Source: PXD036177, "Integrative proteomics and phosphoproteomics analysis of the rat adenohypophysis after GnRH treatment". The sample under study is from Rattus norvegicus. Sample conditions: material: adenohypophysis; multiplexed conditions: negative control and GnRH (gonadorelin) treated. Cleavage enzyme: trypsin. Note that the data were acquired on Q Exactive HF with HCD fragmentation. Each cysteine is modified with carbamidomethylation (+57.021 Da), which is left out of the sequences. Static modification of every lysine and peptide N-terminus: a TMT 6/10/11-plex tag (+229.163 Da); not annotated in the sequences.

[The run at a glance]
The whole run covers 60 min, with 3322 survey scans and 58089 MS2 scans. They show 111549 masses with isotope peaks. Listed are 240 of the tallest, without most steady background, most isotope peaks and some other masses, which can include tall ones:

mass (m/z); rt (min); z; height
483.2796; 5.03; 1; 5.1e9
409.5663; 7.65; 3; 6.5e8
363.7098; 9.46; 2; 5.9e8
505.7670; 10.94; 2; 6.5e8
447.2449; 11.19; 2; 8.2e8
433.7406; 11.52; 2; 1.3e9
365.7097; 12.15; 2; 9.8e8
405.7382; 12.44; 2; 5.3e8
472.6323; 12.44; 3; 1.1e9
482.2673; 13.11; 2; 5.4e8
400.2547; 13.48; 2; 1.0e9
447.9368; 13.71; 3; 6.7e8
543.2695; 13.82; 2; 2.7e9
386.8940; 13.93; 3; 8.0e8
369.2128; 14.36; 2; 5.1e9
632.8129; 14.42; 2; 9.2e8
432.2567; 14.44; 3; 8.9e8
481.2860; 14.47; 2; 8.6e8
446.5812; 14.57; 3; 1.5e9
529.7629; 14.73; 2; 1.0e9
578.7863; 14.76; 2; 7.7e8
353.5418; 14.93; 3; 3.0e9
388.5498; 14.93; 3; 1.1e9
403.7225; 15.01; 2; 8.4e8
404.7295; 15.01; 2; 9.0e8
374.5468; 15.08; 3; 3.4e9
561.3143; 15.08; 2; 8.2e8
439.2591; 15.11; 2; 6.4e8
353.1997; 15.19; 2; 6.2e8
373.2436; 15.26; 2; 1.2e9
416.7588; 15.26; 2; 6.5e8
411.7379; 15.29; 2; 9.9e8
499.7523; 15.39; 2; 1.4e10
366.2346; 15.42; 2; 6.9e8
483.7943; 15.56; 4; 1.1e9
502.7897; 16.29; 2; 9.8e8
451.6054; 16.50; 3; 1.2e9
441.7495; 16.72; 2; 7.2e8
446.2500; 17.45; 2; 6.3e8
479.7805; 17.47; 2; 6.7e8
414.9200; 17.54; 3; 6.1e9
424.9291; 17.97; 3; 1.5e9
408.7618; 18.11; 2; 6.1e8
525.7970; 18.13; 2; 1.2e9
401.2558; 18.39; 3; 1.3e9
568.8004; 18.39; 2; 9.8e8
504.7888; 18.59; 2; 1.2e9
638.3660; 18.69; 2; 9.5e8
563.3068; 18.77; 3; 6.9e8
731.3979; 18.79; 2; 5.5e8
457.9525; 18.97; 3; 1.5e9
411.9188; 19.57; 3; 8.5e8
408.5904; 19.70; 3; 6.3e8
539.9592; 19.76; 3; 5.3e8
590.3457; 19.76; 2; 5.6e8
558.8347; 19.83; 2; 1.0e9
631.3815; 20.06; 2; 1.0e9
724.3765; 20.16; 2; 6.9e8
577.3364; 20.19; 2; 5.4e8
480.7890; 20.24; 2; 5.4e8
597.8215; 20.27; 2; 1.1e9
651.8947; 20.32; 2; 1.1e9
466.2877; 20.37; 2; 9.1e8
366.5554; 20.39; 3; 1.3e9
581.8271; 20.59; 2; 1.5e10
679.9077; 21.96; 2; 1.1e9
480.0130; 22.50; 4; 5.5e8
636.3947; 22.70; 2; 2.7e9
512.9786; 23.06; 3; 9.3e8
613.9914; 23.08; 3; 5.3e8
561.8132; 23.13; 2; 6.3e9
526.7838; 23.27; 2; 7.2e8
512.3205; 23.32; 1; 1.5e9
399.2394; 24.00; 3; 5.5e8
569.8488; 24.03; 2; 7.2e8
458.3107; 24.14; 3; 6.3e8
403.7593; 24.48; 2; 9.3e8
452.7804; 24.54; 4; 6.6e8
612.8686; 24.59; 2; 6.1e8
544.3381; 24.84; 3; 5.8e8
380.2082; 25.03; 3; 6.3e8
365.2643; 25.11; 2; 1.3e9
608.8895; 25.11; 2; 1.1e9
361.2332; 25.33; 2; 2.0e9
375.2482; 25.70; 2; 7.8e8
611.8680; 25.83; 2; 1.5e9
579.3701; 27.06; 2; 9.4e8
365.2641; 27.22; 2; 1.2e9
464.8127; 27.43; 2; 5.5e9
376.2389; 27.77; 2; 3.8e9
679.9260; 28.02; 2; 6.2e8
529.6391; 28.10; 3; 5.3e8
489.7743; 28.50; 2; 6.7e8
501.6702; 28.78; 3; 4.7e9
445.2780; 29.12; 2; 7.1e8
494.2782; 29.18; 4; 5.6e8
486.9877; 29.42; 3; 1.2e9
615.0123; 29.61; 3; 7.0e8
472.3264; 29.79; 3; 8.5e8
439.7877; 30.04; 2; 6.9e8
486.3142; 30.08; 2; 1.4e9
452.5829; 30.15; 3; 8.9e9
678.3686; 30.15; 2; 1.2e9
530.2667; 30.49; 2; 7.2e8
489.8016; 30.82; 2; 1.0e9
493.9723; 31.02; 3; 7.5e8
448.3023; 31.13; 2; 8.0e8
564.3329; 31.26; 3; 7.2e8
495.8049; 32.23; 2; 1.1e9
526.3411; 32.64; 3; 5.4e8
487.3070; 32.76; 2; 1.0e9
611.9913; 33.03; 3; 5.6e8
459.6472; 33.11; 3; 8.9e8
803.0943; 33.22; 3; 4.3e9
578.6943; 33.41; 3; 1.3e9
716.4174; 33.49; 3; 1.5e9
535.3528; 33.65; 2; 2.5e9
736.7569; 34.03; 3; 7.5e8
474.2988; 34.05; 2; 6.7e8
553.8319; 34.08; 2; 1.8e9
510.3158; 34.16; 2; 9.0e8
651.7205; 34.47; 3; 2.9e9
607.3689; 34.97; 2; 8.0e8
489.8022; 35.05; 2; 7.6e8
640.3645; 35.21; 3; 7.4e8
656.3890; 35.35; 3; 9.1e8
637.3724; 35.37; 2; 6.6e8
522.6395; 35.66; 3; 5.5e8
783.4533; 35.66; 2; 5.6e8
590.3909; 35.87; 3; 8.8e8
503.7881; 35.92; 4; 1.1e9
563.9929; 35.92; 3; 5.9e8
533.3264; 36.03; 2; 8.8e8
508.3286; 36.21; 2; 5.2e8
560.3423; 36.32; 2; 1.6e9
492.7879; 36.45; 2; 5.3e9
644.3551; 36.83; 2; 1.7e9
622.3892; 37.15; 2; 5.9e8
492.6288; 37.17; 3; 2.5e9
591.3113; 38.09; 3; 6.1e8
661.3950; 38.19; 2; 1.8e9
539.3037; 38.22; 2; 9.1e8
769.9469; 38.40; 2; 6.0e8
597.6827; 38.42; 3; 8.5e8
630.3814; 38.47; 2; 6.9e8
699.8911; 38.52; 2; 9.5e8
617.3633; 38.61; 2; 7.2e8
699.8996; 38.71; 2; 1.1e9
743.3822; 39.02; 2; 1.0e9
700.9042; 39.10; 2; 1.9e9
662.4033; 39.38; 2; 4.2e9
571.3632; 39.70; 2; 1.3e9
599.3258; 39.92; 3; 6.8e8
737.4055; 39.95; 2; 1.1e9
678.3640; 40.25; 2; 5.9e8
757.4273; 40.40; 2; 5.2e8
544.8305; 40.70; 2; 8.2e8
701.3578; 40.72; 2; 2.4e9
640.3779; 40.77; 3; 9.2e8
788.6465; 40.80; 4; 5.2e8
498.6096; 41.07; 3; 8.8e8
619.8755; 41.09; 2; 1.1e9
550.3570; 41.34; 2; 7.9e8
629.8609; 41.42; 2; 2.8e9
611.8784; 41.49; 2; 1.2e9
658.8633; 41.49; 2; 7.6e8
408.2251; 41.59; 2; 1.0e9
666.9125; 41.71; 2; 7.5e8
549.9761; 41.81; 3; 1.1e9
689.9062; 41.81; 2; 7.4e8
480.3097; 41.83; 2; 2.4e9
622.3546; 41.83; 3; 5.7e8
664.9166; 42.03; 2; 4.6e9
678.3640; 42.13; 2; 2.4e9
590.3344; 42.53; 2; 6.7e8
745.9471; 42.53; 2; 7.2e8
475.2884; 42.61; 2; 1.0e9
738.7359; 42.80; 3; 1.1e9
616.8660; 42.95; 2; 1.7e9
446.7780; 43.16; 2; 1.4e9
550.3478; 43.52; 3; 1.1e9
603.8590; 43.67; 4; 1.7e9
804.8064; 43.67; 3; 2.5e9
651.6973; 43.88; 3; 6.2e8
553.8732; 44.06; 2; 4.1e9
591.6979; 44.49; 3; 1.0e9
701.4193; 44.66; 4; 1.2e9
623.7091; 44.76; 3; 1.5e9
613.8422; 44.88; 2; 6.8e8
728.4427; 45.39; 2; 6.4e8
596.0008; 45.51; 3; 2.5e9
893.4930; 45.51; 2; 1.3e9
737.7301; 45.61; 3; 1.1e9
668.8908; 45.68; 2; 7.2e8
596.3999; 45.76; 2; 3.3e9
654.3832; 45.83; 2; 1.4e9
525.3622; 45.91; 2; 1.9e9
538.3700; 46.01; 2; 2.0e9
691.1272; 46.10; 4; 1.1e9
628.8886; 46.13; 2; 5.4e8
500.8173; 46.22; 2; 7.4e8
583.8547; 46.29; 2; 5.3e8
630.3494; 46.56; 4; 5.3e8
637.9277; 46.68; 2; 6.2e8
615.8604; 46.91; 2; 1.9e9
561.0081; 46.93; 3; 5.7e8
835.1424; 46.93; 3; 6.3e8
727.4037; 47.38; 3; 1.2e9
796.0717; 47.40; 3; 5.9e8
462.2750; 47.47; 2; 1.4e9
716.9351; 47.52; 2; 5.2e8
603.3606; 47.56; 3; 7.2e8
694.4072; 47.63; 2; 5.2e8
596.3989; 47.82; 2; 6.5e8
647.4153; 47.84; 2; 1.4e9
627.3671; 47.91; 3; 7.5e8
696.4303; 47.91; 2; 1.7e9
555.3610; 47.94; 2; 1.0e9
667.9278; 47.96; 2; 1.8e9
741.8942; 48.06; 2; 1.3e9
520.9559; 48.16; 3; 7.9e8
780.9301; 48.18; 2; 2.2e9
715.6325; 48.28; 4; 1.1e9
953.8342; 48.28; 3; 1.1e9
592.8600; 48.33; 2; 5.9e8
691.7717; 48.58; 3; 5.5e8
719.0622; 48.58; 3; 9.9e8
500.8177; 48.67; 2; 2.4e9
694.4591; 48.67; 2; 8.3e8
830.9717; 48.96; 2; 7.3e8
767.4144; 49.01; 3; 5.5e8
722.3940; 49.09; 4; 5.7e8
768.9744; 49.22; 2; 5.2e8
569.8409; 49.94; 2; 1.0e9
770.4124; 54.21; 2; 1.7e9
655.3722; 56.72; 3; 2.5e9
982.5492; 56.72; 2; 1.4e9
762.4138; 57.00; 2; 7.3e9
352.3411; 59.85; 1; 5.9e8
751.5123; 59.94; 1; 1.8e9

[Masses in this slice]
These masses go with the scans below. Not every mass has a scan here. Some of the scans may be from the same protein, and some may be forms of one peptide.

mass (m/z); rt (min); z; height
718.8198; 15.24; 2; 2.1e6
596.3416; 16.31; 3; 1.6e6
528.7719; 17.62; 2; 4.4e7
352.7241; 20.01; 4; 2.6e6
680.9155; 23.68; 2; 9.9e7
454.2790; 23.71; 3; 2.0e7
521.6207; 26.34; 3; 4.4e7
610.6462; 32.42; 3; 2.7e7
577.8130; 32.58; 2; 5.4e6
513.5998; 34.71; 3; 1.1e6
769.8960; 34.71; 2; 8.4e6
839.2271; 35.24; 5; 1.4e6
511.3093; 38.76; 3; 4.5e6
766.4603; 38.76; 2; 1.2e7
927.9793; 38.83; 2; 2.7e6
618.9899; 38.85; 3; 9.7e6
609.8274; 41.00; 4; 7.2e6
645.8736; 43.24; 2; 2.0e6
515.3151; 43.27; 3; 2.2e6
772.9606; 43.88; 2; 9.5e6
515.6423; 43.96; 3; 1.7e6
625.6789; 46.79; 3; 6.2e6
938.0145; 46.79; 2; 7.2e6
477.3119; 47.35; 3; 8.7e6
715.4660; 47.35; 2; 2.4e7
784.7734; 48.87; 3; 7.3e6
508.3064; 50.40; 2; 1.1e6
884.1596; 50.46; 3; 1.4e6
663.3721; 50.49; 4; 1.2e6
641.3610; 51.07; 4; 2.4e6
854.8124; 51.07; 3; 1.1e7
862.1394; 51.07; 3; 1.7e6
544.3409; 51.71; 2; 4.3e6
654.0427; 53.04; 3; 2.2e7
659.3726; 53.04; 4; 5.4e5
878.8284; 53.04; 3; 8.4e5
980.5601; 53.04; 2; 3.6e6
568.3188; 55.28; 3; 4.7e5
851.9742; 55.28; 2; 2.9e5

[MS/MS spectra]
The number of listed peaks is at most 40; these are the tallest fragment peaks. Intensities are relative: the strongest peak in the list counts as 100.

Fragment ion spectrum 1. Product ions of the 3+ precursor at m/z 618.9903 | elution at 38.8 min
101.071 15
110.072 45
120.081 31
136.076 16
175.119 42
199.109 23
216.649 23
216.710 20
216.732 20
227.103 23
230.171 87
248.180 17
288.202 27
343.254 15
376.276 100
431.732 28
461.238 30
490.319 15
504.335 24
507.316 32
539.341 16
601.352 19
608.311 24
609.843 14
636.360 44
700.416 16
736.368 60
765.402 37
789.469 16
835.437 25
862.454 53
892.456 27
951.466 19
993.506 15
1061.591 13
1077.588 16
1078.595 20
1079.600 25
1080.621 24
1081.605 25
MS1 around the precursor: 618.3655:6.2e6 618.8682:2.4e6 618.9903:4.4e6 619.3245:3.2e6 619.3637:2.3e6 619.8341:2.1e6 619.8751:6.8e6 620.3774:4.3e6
Candidate: ACFQVGTPEEMK
Probability correct: 99%
Protein: Nucleoporin 214 (Nup214, D4ACK1)
Matched peaks: 101.071 imm(Q), 120.081 imm(F), 199.109 internal-TP, 227.103 internal-PE, 230.171 cleaved tag, 376.276 y1, 431.732 y5++, 461.238 b2, 507.316 y2, 608.311 b3, 636.360 y3, 736.368 b4, 765.402 y4, 835.437 b5, 862.454 y5, 892.456 b6, 993.506 b7

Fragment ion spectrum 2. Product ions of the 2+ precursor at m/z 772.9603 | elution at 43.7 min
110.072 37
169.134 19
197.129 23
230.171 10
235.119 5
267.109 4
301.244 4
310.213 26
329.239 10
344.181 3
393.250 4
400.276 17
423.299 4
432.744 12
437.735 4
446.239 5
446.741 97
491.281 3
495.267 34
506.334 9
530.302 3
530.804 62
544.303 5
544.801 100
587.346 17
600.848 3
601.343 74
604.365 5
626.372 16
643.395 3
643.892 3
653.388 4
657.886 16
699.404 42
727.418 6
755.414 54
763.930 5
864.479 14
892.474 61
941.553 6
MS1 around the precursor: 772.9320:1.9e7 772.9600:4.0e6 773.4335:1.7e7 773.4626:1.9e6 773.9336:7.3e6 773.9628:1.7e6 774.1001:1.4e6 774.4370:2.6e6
Candidate: GGFLPPEEIK
Probability correct: 50%
Alternative assignments: none of these - 50%
Protein: 5'-3' exoribonuclease (Xrn2, A6K799), if the peptide is right
Matched peaks: 230.171 cleaved tag, 491.281 b3, 601.343 y8++, 604.365 b4, 941.553 y6

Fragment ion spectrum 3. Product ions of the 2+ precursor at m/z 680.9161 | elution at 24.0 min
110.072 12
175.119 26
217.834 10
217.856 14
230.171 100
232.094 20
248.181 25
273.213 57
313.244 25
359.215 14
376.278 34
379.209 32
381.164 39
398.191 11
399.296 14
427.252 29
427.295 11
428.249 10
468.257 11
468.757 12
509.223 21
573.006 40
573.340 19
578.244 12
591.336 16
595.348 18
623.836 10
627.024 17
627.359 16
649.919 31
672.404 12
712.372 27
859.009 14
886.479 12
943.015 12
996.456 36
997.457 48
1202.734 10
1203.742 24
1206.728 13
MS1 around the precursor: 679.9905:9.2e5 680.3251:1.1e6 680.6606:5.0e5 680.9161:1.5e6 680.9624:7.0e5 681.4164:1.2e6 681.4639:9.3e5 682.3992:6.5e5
Candidate: EAQSQLVK
Probability correct: 90%
Protein: DnaJ homolog subfamily C member 3 (Dnajc3, Q9R0T3)
Matched peaks: 230.171 cleaved tag, 359.215 b1, 376.278 y1, 672.404 p-NH3++, 886.479 b6

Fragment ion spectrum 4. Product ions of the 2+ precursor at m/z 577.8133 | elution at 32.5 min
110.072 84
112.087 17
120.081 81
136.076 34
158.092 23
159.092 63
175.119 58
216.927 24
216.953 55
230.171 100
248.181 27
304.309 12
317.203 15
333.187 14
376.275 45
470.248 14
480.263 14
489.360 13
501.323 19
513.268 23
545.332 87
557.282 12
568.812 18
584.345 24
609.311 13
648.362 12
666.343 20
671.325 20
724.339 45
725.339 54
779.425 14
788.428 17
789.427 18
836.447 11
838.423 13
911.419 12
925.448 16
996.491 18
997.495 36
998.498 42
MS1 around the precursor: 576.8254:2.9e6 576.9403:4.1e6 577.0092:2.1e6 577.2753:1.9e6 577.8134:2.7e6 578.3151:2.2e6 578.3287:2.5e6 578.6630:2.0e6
Candidate: SYWLGSGR
Probability correct: 99%
Protein: ATP-binding cassette sub-family A member 2 (Abca2, Q9ESR9)
Matched peaks: 112.087 imm(R-NH3), 136.076 imm(Y), 158.092 y1-NH3, 159.092 imm(W), 175.119 y1, 230.171 cleaved tag, 317.203 b1, 480.263 b2, 666.343 b3, 779.425 b4, 836.447 b5, 838.423 y7

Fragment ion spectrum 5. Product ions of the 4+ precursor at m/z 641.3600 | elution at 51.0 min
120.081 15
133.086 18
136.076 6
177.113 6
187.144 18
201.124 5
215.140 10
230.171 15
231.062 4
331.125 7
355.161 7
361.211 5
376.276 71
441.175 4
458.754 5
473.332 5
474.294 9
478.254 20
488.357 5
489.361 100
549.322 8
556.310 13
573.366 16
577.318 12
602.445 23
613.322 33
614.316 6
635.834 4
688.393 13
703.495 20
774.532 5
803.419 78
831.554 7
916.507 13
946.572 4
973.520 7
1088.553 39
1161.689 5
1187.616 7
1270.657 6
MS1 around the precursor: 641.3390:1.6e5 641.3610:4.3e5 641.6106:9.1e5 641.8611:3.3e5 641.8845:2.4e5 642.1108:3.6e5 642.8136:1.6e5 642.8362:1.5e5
Candidate: MLVDDIGDVTITNDGATILK
Probability correct: 99%
Protein: T-complex protein 1 subunit alpha (Tcp1, P28480)
Matched peaks: 187.144 internal-TI-CO, 201.124 internal-VT, 215.140 internal-TI, 230.171 cleaved tag, 231.062 internal-DD, 331.125 internal-TND, 361.211 b1, 376.276 y1, 474.294 b2, 489.361 y2, 573.366 b3, 602.445 y3, 688.393 b4, 703.495 y4, 774.532 y5, 803.419 b5, 831.554 y6, 916.507 b6, 946.572 y7, 973.520 b7, 1088.553 b8, 1187.616 b9, 1270.657 b10-H2O

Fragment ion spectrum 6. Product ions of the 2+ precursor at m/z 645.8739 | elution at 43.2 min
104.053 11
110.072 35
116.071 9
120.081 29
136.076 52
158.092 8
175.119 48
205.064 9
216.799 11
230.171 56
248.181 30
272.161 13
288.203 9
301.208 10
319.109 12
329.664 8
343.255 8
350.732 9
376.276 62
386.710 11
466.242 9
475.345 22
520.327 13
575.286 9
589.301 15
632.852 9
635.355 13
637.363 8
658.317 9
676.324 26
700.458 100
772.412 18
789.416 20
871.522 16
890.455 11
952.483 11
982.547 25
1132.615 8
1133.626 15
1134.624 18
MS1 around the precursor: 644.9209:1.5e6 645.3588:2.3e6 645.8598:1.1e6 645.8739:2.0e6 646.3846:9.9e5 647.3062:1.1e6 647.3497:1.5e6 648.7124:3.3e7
Candidate: AENFQALLR
Probability correct: 99%
Protein: Structure-specific endonuclease subunit SLX4 (Slx4, F1LU18)
Matched peaks: 120.081 imm(F), 158.092 y1-NH3, 175.119 y1, 230.171 cleaved tag, 288.203 y2, 301.208 b1, 637.363 p-NH3++, 890.455 b6

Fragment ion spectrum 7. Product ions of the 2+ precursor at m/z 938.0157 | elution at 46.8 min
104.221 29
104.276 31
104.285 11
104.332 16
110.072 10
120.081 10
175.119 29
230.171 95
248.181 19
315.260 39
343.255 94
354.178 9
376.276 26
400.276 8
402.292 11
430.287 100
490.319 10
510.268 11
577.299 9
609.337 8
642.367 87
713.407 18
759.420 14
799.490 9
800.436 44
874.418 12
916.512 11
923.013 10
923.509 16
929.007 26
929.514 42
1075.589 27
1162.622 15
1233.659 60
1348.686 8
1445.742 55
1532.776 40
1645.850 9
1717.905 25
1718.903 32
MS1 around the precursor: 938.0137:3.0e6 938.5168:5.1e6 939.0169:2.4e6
Candidate: LSPDASPQQLVSTFR
Probability correct: 99%
Protein: ATP-binding cassette sub-family A member 2 (Abca2, Q9ESR9)
Matched peaks: 120.081 imm(F), 175.119 y1, 230.171 cleaved tag, 315.260 a1, 343.255 b1, 354.178 internal-PQQ, 402.292 a2, 430.287 b2, 510.268 y4, 609.337 y5, 642.367 b4, 713.407 b5, 800.436 b6, 929.007 p-H2O++, 929.514 p-H2O++ isotope, 1075.589 y9, 1162.622 y10, 1233.659 y11, 1348.686 y12, 1445.742 y13, 1532.776 y14

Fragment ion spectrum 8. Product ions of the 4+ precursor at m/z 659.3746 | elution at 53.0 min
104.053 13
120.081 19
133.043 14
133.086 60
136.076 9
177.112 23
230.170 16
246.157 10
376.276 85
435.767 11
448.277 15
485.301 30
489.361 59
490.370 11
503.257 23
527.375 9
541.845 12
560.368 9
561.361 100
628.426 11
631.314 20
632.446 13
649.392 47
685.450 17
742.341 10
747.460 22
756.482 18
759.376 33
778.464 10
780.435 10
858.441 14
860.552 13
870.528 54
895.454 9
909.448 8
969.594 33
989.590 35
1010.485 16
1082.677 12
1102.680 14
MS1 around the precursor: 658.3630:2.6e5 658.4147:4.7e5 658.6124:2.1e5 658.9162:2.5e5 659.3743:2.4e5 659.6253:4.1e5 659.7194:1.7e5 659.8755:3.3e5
Candidate: ILATGANVILTTGGIDDMCLK
Probability correct: 99%
Protein: T-complex protein 1 subunit alpha (Tcp1, P28480)
Matched peaks: 104.053 imm(M), 133.043 imm(C(cam)), 230.170 cleaved tag, 376.276 y1, 489.361 y2, 527.375 b3, 628.426 b4, 649.392 y3, 685.450 b5, 756.482 b6, 780.435 y4, 870.528 b7, 895.454 y5, 969.594 b8, 1010.485 y6, 1082.677 b9

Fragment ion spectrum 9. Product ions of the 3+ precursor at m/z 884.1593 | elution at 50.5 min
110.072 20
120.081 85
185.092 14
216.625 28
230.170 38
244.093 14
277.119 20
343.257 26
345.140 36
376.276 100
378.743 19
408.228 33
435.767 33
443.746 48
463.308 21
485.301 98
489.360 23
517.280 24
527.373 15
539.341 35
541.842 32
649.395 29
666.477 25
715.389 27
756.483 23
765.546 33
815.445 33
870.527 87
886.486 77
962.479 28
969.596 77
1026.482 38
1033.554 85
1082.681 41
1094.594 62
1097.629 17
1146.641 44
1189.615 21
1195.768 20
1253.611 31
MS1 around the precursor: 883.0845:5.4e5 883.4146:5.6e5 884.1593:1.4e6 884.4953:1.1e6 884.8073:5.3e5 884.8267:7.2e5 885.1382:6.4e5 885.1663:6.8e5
Compared with scan 8, this peptide measures about 15.99 Da heavier. Shared peaks include scan 8's b3, b6, b7, b8, b9, y1, y2 and y3. Shifted by that mass: that scan's y6 to 1026.482.
Candidate: ILATGANVILTTGGIDDM[Oxidation]CLK
Probability correct: 99%
Protein: T-complex protein 1 subunit alpha (Tcp1, P28480)
Matched peaks: 230.170 cleaved tag, 343.257 b1, 376.276 y1, 489.360 y2, 527.373 b3, 649.395 y3, 756.483 b6, 870.527 b7, 962.479 y6-CH4SO, 969.596 b8, 1026.482 y6, 1082.681 b9, 1189.615 y9-CH4SO, 1195.768 b10, 1253.611 y9
Another precursor seems to contribute: IPLIVCGDFNAEPTEEVYK/3 at m/z 884.81, with 539.341 y2, 666.477 b4, 765.546 b5, 1094.594 y7, 1097.629 b8

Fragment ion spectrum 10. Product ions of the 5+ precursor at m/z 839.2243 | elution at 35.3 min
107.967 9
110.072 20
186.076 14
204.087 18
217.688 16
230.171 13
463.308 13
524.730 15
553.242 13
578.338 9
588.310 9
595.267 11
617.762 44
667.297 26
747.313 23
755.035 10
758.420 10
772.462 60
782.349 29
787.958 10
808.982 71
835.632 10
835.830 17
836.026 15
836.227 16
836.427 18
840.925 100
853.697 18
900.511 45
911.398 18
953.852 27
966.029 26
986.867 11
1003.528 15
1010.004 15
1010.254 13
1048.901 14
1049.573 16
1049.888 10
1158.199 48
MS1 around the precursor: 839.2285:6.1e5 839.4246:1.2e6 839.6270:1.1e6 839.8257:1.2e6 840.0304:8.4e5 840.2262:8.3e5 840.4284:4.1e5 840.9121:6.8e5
Candidate: none found

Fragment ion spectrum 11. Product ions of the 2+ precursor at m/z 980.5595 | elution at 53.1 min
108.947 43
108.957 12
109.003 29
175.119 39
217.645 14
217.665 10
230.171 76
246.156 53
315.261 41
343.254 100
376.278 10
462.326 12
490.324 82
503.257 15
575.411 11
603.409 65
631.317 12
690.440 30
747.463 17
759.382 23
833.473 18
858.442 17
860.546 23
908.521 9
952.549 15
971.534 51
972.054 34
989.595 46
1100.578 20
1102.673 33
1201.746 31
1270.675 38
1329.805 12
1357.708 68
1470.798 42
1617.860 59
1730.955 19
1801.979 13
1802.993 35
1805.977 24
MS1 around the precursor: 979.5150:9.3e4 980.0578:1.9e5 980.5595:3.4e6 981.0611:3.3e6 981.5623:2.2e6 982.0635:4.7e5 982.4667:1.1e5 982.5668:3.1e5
Candidate: LFLSGLELVQQGAEAR
Probability correct: 99%
Protein: non-specific serine/threonine protein kinase (Tp53rka, A6JXF6)
Matched peaks: 175.119 y1, 230.171 cleaved tag, 246.156 y2, 315.261 a1, 343.254 b1, 462.326 a2, 490.324 b2, 503.257 y5, 575.411 a3, 603.409 b3, 631.317 y6, 690.440 b4, 747.463 b5, 759.382 y7, 858.442 y8, 860.546 b6, 971.534 y9, 972.054 p-NH3++, 989.595 b7, 1100.578 y10, 1102.673 b8, 1201.746 b9, 1270.675 y12, 1329.805 b10, 1357.708 y13, 1470.798 y14, 1617.860 y15

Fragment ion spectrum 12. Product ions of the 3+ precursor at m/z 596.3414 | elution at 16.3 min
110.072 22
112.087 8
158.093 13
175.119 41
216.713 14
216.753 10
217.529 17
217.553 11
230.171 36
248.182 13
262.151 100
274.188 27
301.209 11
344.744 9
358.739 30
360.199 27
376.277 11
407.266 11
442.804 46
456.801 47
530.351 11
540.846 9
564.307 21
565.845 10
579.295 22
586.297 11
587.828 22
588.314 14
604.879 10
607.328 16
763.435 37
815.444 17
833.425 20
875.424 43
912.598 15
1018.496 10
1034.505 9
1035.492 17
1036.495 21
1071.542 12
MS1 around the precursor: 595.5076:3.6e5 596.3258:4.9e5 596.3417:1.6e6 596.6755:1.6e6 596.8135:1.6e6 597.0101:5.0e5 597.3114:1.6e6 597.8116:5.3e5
Candidate: KEPVPAQTTDSR
Probability correct: 99%
Protein: Nucleoporin 214 (Nup214, D4ACK1)
Matched peaks: 112.087 imm(R-NH3), 158.093 y1-NH3, 175.119 y1, 230.171 cleaved tag, 262.151 y2, 358.739 b2++, 407.266 b3++, 456.801 b4++, 540.846 b6++, 604.879 b7++, 763.435 b10++, 875.424 y8, 912.598 b4, 1071.542 y10

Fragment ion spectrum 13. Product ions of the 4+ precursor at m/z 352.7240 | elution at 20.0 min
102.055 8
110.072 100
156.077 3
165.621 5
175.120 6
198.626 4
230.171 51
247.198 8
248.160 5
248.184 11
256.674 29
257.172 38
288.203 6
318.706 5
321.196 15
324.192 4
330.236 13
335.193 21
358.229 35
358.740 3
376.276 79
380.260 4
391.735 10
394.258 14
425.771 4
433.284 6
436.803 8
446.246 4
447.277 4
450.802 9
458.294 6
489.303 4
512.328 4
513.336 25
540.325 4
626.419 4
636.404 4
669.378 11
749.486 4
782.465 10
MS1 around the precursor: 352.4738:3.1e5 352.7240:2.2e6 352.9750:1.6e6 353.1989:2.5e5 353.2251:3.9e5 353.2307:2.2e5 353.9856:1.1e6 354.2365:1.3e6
Candidate: ADGVPIHLK
Probability correct: 55%
Alternative assignments: ADGVPILHK - 35%; none of these - 10%
Protein: Cytochrome c oxidase subunit 7A2-like, mitochondrial (Cox7a2l_predicted, A6H9M3), if the peptide is right
Matched peaks under the best match: 110.072 imm(H), 230.171 cleaved tag, 376.276 y1, 626.419 y3, 669.378 b5, 782.465 b6

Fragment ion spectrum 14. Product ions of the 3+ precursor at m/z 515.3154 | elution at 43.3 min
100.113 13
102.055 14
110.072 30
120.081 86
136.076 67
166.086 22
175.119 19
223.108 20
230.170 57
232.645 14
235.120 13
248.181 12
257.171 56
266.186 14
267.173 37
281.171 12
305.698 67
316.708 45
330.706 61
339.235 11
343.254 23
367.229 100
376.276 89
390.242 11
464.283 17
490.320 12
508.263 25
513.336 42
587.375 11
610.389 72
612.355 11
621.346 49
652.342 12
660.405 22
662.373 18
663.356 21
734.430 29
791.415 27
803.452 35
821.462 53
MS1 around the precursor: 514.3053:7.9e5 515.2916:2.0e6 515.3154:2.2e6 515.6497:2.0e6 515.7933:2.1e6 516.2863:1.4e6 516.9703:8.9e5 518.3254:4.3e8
Candidate: N[Deamidated]YLLSLPHK
Probability correct: 98%
Protein: Mitogen-activated protein kinase 1 (Mapk1, P63086)
Matched peaks: 110.072 imm(H), 136.076 imm(Y), 230.170 cleaved tag, 235.120 internal-PH, 257.171 y2++, 305.698 y3++, 376.276 y1, 390.242 internal-YLL, 508.263 b2, 513.336 y2, 610.389 y3, 621.346 b3, 734.430 b4, 803.452 b5-H2O, 821.462 b5

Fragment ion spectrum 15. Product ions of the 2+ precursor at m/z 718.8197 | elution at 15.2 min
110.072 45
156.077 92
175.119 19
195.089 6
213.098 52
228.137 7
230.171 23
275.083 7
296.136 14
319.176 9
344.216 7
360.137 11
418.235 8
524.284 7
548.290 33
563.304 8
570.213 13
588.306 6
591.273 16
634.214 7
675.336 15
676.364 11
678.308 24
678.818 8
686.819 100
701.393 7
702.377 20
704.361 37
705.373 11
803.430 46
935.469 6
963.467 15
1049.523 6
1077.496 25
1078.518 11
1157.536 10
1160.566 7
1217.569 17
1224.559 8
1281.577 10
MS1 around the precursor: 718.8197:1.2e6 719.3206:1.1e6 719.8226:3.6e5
Candidate: NSCIVCNM[Oxidation]GH
Probability correct: 99%
Protein: S-adenosylhomocysteine hydrolase-like protein 1 (Ahcyl1, B5DFN2)
Matched peaks: 110.072 imm(H), 156.077 y1, 195.089 y2-H2O, 213.098 y2, 230.171 cleaved tag, 275.083 internal-CN, 296.136 y3-CH4SO, 344.216 b1, 360.137 y3, 570.213 y5-CH4SO, 591.273 b3, 634.214 y5, 676.364 a4, 686.819 p-CH4SO++, 704.361 b4, 803.430 b5, 935.469 a6, 963.467 b6, 1077.496 b7, 1217.569 b9-CH4SO, 1224.559 b8, 1281.577 b9

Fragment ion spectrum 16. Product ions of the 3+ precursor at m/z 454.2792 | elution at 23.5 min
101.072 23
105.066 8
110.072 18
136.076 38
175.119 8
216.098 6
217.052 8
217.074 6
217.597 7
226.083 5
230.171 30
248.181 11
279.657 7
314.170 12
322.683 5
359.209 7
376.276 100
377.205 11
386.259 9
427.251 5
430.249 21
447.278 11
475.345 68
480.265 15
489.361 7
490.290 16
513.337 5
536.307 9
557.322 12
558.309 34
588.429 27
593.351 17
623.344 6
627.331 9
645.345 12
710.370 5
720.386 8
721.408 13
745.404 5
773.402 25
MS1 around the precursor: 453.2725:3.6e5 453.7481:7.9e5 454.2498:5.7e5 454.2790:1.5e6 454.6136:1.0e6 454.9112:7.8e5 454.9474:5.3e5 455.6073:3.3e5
Candidate: EAQSQLVK
Probability correct: 99%
Protein: DnaJ homolog subfamily C member 3 (Dnajc3, Q9R0T3)
Matched peaks: 101.072 imm(Q), 216.098 internal-QS, 230.171 cleaved tag, 376.276 y1, 430.249 b2, 475.345 y2, 558.309 b3, 588.429 y3, 627.331 b4-H2O, 645.345 b4, 745.404 a5, 773.402 b5

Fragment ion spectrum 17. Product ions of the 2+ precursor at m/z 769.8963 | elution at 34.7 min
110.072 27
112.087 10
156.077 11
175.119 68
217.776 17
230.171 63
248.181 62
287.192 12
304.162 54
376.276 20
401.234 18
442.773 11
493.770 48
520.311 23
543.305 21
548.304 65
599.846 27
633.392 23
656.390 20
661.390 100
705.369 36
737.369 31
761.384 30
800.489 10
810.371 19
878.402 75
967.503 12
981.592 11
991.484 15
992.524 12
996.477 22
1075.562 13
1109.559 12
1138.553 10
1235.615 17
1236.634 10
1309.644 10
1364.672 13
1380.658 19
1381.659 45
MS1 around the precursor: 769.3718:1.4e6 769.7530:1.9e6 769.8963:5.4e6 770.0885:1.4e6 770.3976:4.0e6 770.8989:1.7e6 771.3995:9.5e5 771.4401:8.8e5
Candidate: GNFIPYANEER
Probability correct: 99%
Protein: ATP-binding cassette sub-family A member 2 (Abca2, Q9ESR9)
Matched peaks: 112.087 imm(R-NH3), 175.119 y1, 230.171 cleaved tag, 287.192 b1, 304.162 y2, 401.234 b2, 520.311 a3, 548.304 b3, 633.392 a4, 661.390 b4, 761.384 p-NH3++, 878.402 y7, 991.484 y8, 1138.553 y9, 1235.615 b9, 1364.672 b10

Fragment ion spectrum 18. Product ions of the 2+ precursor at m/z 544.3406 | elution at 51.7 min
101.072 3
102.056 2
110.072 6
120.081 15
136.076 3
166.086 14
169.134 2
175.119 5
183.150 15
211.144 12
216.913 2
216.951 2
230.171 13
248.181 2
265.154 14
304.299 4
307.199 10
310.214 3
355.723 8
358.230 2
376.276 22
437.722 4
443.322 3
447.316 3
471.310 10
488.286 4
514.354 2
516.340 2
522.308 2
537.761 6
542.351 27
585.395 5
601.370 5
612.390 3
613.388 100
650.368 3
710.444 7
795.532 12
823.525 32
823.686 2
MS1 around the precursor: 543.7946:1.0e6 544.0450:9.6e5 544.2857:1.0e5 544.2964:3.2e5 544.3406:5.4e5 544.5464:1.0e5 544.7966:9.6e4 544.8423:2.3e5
Candidate: AGIAAPIVF
Probability correct: 99%
Protein: non-specific serine/threonine protein kinase (Tp53rka, A6JXF6)
Matched peaks: 120.081 imm(F), 166.086 y1, 183.150 internal-PI-CO, 211.144 internal-PI, 230.171 cleaved tag, 265.154 y2, 310.214 internal-PIV, 358.230 b2, 443.322 a3, 471.310 b3, 514.354 a4, 542.351 b4, 585.395 a5, 613.388 b5, 710.444 b6, 795.532 a7, 823.525 b7

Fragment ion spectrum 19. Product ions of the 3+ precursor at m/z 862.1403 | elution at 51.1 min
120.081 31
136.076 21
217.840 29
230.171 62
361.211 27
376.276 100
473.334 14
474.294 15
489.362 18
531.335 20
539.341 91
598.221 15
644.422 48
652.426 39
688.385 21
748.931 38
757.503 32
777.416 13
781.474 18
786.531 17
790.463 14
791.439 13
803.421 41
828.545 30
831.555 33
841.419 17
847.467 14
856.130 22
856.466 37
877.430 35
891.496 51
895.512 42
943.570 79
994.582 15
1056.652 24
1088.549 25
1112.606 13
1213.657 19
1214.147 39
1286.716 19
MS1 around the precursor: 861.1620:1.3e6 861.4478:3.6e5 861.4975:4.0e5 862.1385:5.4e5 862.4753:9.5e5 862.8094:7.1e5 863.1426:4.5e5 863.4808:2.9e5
Candidate: MLVDDIGDVTITNDGATILK with a sodium ion in place of a proton (+21.982 Da); the site is not settled
Probability correct: 40%
Alternative assignments: none of these - 60%
Protein: T-complex protein 1 subunit alpha (Tcp1, P28480), if the peptide is right
Matched peaks: 230.171 cleaved tag, 361.211 b1, 376.276 y1, 474.294 b2, 489.362 y2, 688.385 b4, 748.931 y12++, 757.503 y5-NH3, 803.421 b5, 831.555 y6, 856.130 p-H2O+++, 856.466 p-NH3+++, 891.496 y15++, 1088.549 b8, 1112.606 y19++

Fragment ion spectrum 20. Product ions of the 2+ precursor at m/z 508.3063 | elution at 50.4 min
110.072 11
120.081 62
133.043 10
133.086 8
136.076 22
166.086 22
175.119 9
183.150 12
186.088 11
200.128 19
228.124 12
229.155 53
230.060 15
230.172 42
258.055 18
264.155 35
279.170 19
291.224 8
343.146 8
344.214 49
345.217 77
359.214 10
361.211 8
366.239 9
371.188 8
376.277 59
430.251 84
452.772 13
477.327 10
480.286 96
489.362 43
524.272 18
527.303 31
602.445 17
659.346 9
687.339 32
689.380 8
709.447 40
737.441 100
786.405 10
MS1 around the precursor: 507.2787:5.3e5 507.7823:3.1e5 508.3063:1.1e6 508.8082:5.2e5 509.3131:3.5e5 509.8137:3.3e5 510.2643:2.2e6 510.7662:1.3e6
Candidate: EAPPIIF
Probability correct: 95%
Protein: Cytochrome c oxidase subunit 7A2-like, mitochondrial (Cox7a2l_predicted, A6H9M3)
Matched peaks: 120.081 imm(F), 166.086 y1, 230.172 cleaved tag, 279.170 y2, 359.214 b1, 430.251 b2, 527.303 b3, 709.447 a5, 737.441 b5

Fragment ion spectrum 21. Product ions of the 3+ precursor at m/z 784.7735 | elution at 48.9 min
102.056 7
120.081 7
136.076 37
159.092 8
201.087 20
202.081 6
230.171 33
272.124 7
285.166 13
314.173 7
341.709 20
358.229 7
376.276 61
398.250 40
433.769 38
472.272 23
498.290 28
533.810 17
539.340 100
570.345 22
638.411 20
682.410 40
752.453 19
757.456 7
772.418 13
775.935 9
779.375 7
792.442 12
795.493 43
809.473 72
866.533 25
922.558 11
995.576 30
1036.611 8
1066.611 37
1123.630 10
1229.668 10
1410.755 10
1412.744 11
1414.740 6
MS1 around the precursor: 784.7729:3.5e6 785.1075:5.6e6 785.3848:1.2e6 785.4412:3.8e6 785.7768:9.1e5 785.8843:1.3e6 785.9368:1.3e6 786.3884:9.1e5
Candidate: QNPLLAEAYSNLGNVYK
Probability correct: 99%
Protein: UDP-N-acetylglucosamine--peptide N-acetylglucosaminyltransferase 110 kDa subunit (Ogt, P56558)
Matched peaks: 102.056 imm(E), 136.076 imm(Y), 201.087 internal-AE, 202.081 internal-SN, 230.171 cleaved tag, 272.124 internal-AEA, 314.173 internal-LAE, 358.229 b1, 376.276 y1, 472.272 b2, 539.340 y2, 638.411 y3, 682.410 b4, 752.453 y4, 792.442 y5-NH3, 795.493 b5, 809.473 y5, 866.533 b6, 922.558 y6, 995.576 b7, 1066.611 b8, 1123.630 y8, 1229.668 b9, 1412.744 b11-H2O

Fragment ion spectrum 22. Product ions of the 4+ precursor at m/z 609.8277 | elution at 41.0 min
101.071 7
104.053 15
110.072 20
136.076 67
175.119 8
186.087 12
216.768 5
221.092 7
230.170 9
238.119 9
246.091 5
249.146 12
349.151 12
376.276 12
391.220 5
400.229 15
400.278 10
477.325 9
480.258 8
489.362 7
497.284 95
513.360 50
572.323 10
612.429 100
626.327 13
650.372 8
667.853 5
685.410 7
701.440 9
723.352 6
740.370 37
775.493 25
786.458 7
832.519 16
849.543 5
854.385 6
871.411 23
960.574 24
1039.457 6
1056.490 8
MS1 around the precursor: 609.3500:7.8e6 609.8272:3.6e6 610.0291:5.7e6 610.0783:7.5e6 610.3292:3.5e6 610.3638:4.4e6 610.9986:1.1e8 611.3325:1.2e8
Candidate: TYVGPMTEHLFPGYHTK
Probability correct: 60%
Alternative assignments: none of these - 40%
Protein: Multifunctional procollagen lysine hydroxylase and glycosyltransferase LH3 (Plod3, Q5U367), if the peptide is right
Matched peaks: 104.053 imm(M), 110.072 imm(H), 136.076 imm(Y), 230.170 cleaved tag, 376.276 y1, 477.325 y2, 650.372 b4

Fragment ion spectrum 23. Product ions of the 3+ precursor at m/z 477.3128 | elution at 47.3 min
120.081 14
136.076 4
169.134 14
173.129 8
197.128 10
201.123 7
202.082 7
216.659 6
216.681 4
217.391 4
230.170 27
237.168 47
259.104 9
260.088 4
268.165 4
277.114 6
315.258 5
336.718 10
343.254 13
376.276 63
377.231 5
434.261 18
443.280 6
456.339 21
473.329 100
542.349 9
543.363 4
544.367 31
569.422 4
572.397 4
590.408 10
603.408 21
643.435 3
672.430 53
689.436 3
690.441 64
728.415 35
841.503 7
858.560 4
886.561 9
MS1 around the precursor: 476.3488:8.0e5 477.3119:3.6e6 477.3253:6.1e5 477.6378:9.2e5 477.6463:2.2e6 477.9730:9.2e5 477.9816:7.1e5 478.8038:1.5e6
Candidate: IIFSPVAPK
Probability correct: 99%
Protein: UDP-N-acetylglucosamine--peptide N-acetylglucosaminyltransferase 110 kDa subunit (Ogt, P56558)
Matched peaks: 120.081 imm(F), 169.134 internal-PV-CO, 197.128 internal-PV, 230.170 cleaved tag, 237.168 y2++, 268.165 internal-PVA, 315.258 a1, 343.254 b1, 376.276 y1, 456.339 b2, 473.329 y2, 544.367 y3, 603.408 b3, 643.435 y4, 672.430 b4-H2O, 690.441 b4, 886.561 b6

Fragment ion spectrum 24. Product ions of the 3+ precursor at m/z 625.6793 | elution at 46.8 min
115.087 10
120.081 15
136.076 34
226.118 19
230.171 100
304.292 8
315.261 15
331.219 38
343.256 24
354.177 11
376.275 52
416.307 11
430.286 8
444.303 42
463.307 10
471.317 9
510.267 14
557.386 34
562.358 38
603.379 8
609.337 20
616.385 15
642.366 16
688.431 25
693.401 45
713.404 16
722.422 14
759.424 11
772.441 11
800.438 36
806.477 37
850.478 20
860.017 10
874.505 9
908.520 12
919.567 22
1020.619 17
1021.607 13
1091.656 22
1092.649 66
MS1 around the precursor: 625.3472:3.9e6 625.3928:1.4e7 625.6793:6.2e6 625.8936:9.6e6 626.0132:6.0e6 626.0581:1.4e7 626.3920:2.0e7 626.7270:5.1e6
Same neutral mass as scan 7, at another charge and at about the same time. Shared peaks include that scan's b1, b2, b4, b5, b6, y4 and y5.
Candidate: LSPDASPQQLVSTFR
Probability correct: 99%
Protein: ATP-binding cassette sub-family A member 2 (Abca2, Q9ESR9)
Matched peaks: 120.081 imm(F), 230.171 cleaved tag, 315.261 a1, 343.256 b1, 354.177 internal-PQQ, 430.286 b2, 510.267 y4, 609.337 y5, 642.366 b4, 713.404 b5, 722.422 y6, 772.441 a6, 800.438 b6, 850.478 y7

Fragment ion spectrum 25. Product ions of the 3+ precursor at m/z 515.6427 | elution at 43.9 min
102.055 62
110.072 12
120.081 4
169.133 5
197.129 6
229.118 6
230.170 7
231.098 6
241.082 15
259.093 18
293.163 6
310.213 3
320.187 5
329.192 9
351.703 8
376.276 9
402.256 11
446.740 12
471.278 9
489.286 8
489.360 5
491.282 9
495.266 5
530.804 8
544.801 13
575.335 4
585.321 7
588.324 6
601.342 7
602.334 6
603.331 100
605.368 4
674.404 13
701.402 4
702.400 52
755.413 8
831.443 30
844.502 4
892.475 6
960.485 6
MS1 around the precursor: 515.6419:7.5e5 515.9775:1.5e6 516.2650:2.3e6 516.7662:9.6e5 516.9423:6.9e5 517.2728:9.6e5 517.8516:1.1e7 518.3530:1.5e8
Candidate: GGFLPPEEIK
Probability correct: 90%
Protein: 5'-3' exoribonuclease (Xrn2, A6K799)
Matched peaks: 102.055 imm(E), 120.081 imm(F), 230.170 cleaved tag, 376.276 y1, 471.278 y6++, 489.360 y2, 491.282 b3, 844.502 y5

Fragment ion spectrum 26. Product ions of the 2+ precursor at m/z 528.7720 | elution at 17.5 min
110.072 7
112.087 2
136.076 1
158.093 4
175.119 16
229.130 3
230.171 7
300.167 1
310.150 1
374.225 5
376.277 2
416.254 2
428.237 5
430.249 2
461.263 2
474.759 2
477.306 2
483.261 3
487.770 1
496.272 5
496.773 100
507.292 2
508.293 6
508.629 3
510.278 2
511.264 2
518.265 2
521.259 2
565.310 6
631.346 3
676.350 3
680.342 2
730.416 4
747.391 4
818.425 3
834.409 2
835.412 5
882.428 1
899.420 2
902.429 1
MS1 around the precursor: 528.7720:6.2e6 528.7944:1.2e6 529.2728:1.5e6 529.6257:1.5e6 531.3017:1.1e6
Candidate: M[Oxidation]DFTAAR
Probability correct: 90%
Protein: DnaJ homolog subfamily C member 3 (Dnajc3, Q9R0T3)
Matched peaks: 112.087 imm(R-NH3), 158.093 y1-NH3, 175.119 y1, 229.130 y2-NH3, 230.171 cleaved tag, 300.167 y3-NH3, 428.237 b2-CH4SO, 496.773 p-CH4SO++, 565.310 y5, 676.350 b4-CH4SO, 680.342 y6, 747.391 b5-CH4SO, 818.425 b6-CH4SO, 882.428 b6

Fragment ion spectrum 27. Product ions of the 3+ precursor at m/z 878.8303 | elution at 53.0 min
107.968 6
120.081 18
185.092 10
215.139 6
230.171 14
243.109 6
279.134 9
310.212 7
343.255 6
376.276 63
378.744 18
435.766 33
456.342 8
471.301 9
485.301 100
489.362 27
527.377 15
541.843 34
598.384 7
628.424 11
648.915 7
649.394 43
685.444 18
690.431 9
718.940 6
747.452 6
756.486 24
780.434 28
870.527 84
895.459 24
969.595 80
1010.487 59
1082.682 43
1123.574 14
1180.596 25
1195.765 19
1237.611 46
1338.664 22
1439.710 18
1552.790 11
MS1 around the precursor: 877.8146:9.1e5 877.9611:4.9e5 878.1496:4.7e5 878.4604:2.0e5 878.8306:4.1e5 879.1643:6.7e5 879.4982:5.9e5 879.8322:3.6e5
Same neutral mass as scan 8, in a different charge state and at about the same time. The peaks in common include scan 8's b8, b9, y1, y2, y3, y4, y5 and y6.
Candidate: ILATGANVILTTGGIDDMCLK
Probability correct: 99%
Protein: T-complex protein 1 subunit alpha (Tcp1, P28480)
Matched peaks: 215.139 internal-LT, 230.171 cleaved tag, 243.109 internal-GAN, 343.255 b1, 376.276 y1, 456.342 b2, 489.362 y2, 527.377 b3, 628.424 b4, 649.394 y3, 685.444 b5, 756.486 b6, 780.434 y4, 870.527 b7, 895.459 y5, 969.595 b8, 1010.487 y6, 1082.682 b9, 1123.574 y7, 1180.596 y8, 1195.765 b10, 1237.611 y9, 1338.664 y10, 1439.710 y11, 1552.790 y12

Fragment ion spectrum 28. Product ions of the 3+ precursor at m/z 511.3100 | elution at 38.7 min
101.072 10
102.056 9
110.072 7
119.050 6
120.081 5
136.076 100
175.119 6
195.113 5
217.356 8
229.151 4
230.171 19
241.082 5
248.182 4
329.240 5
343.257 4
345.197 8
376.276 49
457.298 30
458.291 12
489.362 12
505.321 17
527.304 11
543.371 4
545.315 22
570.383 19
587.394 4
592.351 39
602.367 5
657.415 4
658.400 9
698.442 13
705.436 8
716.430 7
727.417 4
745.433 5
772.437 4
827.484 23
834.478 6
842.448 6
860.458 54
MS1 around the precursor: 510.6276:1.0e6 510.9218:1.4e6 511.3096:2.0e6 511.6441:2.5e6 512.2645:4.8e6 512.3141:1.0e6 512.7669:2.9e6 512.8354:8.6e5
Candidate: VQLQELSEK
Probability correct: 99%
Protein: Optineurin (Optn, Q8R5M4)
Matched peaks: 101.072 imm(Q), 102.056 imm(E), 230.171 cleaved tag, 329.240 b1, 376.276 y1, 457.298 b2, 505.321 y2, 570.383 b3, 592.351 y3, 698.442 b4, 705.436 y4, 827.484 b5, 834.478 y5

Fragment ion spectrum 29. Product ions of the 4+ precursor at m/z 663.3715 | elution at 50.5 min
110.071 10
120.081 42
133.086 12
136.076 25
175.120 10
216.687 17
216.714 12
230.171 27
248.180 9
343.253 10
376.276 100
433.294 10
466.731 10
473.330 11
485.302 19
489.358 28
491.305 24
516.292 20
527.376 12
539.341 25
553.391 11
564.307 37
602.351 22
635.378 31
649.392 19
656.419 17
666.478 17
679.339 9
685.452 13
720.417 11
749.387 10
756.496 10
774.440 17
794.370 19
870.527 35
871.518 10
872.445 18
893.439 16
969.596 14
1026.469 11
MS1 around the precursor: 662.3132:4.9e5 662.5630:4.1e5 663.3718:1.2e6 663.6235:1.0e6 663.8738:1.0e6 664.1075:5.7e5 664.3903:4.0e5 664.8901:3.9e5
Same neutral mass as scan 9, in a different charge state and at about the same time. Recurring here: scan 9's b3, b6, b7, b8, y1, y2, y3 and y6.
Candidate: ILATGANVILTTGGIDDM[Oxidation]CLK
Probability correct: 99%
Protein: T-complex protein 1 subunit alpha (Tcp1, P28480)
Matched peaks: 230.171 cleaved tag, 343.253 b1, 376.276 y1, 489.358 y2, 527.376 b3, 649.392 y3, 685.452 b5, 756.496 b6, 870.527 b7, 893.439 y5-H2O, 969.596 b8, 1026.469 y6

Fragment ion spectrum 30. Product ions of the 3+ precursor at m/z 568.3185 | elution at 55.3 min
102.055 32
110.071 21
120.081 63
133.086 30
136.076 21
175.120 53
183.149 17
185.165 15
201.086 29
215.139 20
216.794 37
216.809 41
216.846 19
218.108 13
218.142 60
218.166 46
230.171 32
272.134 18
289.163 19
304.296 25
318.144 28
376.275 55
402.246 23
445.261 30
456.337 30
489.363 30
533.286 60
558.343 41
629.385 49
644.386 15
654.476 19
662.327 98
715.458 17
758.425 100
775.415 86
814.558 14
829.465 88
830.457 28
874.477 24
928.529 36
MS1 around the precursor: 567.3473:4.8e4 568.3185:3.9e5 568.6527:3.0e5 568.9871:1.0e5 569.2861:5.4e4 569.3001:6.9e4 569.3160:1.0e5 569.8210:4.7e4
Candidate: NTIAEAVIEMINR
Probability correct: 99%
Protein: UDP-N-acetylglucosamine--peptide N-acetylglucosaminyltransferase 110 kDa subunit (Ogt, P56558)
Matched peaks: 102.055 imm(E), 175.120 y1, 201.086 internal-AE, 215.139 internal-TI, 230.171 cleaved tag, 272.134 y2-NH3, 289.163 y2, 402.246 y3, 445.261 b2, 533.286 y4, 558.343 b3, 629.385 b4, 662.327 y5, 758.425 b5, 775.415 y6, 829.465 b6, 874.477 y7, 928.529 b7

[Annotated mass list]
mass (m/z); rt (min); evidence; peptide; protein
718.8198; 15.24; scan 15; NSCIVCNM[Oxidation]GH; Ahcyl1
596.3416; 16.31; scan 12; KEPVPAQTTDSR; Nup214
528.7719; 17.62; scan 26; M[Oxidation]DFTAAR; Dnajc3
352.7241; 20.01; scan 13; ADGVPIHLK (uncertain); Cytochrome c oxidase subunit 7A2-like, mitochondrial (A6H9M3), if the peptide is right
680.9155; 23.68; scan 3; EAQSQLVK; Dnajc3
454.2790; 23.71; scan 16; EAQSQLVK; Dnajc3
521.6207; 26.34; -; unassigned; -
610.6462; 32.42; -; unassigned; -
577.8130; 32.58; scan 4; SYWLGSGR; Abca2
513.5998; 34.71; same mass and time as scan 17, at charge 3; GNFIPYANEER; Abca2
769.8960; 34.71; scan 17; GNFIPYANEER; Abca2
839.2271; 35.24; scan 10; unassigned; -
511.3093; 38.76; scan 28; VQLQELSEK; Optn
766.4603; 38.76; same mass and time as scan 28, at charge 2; VQLQELSEK; Optn
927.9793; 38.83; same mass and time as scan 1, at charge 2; ACFQVGTPEEMK; Nup214
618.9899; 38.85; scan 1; ACFQVGTPEEMK; Nup214
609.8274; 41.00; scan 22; TYVGPMTEHLFPGYHTK (uncertain); Plod3, if the peptide is right
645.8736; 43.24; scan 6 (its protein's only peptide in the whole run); AENFQALLR; Slx4 (rests on one peptide)
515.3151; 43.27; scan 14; N[Deamidated]YLLSLPHK; Mapk1
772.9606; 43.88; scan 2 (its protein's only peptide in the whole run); GGFLPPEEIK (uncertain); Xrn2, if the peptide is right (rests on one peptide)
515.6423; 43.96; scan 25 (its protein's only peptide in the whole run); GGFLPPEEIK; Xrn2 (rests on one peptide)
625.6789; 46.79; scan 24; LSPDASPQQLVSTFR; Abca2
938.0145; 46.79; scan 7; LSPDASPQQLVSTFR; Abca2
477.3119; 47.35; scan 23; IIFSPVAPK; Ogt
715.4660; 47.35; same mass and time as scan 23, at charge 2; IIFSPVAPK; Ogt
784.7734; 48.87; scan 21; QNPLLAEAYSNLGNVYK; Ogt
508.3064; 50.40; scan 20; EAPPIIF; Cytochrome c oxidase subunit 7A2-like, mitochondrial (A6H9M3)
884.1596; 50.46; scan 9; ILATGANVILTTGGIDDM[Oxidation]CLK; Tcp1
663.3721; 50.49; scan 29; ILATGANVILTTGGIDDM[Oxidation]CLK; Tcp1
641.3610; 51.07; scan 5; MLVDDIGDVTITNDGATILK; Tcp1
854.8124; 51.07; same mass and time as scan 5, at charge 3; MLVDDIGDVTITNDGATILK; Tcp1
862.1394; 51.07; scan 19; MLVDDIGDVTITNDGATILK, carrying a sodium ion in place of a proton (+21.982 Da) at an undetermined site (only a guess); Tcp1, if the peptide is right
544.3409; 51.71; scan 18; AGIAAPIVF; Tp53rka
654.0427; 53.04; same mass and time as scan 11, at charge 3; LFLSGLELVQQGAEAR; Tp53rka
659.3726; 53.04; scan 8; ILATGANVILTTGGIDDMCLK; Tcp1
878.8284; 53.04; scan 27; ILATGANVILTTGGIDDMCLK; Tcp1
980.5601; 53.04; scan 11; LFLSGLELVQQGAEAR; Tp53rka
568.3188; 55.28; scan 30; NTIAEAVIEMINR; Ogt
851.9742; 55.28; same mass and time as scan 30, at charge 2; NTIAEAVIEMINR; Ogt

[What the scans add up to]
- Scans 1 and 12: 2 peptides of Nucleoporin 214 (Nup214, D4ACK1). These scans cover residues 723-734 and 1610-1621 of its 2143 residues.
- Scans 3, 16 and 26: 2 peptides of DnaJ homolog subfamily C member 3 (Dnajc3, Q9R0T3). These scans cover residues 102-108 and 143-150 of its 504 residues.
- Scans 4, 7, 17 and 24: 3 peptides of ATP-binding cassette sub-family A member 2 (Abca2, Q9ESR9). These scans cover residues 934-941, 1502-1512 and 1519-1533 of its 2434 residues.
- Scans 5, 8, 9, 27 and 29: 2 peptides of T-complex protein 1 subunit alpha (Tcp1, P28480). These scans cover residues 44-63 and 278-298 of its 556 residues. Scan 19 may belong here too.
- Scans 11 and 18: 2 peptides of non-specific serine/threonine protein kinase (Tp53rka, A6JXF6). These scans cover residues 24-39 and 87-95 of its 246 residues.
- Scans 21, 23 and 30: 3 peptides of UDP-N-acetylglucosamine--peptide N-acetylglucosaminyltransferase 110 kDa subunit (Ogt, P56558). These scans cover residues 74-90, 770-782 and 890-898 of its 1036 residues.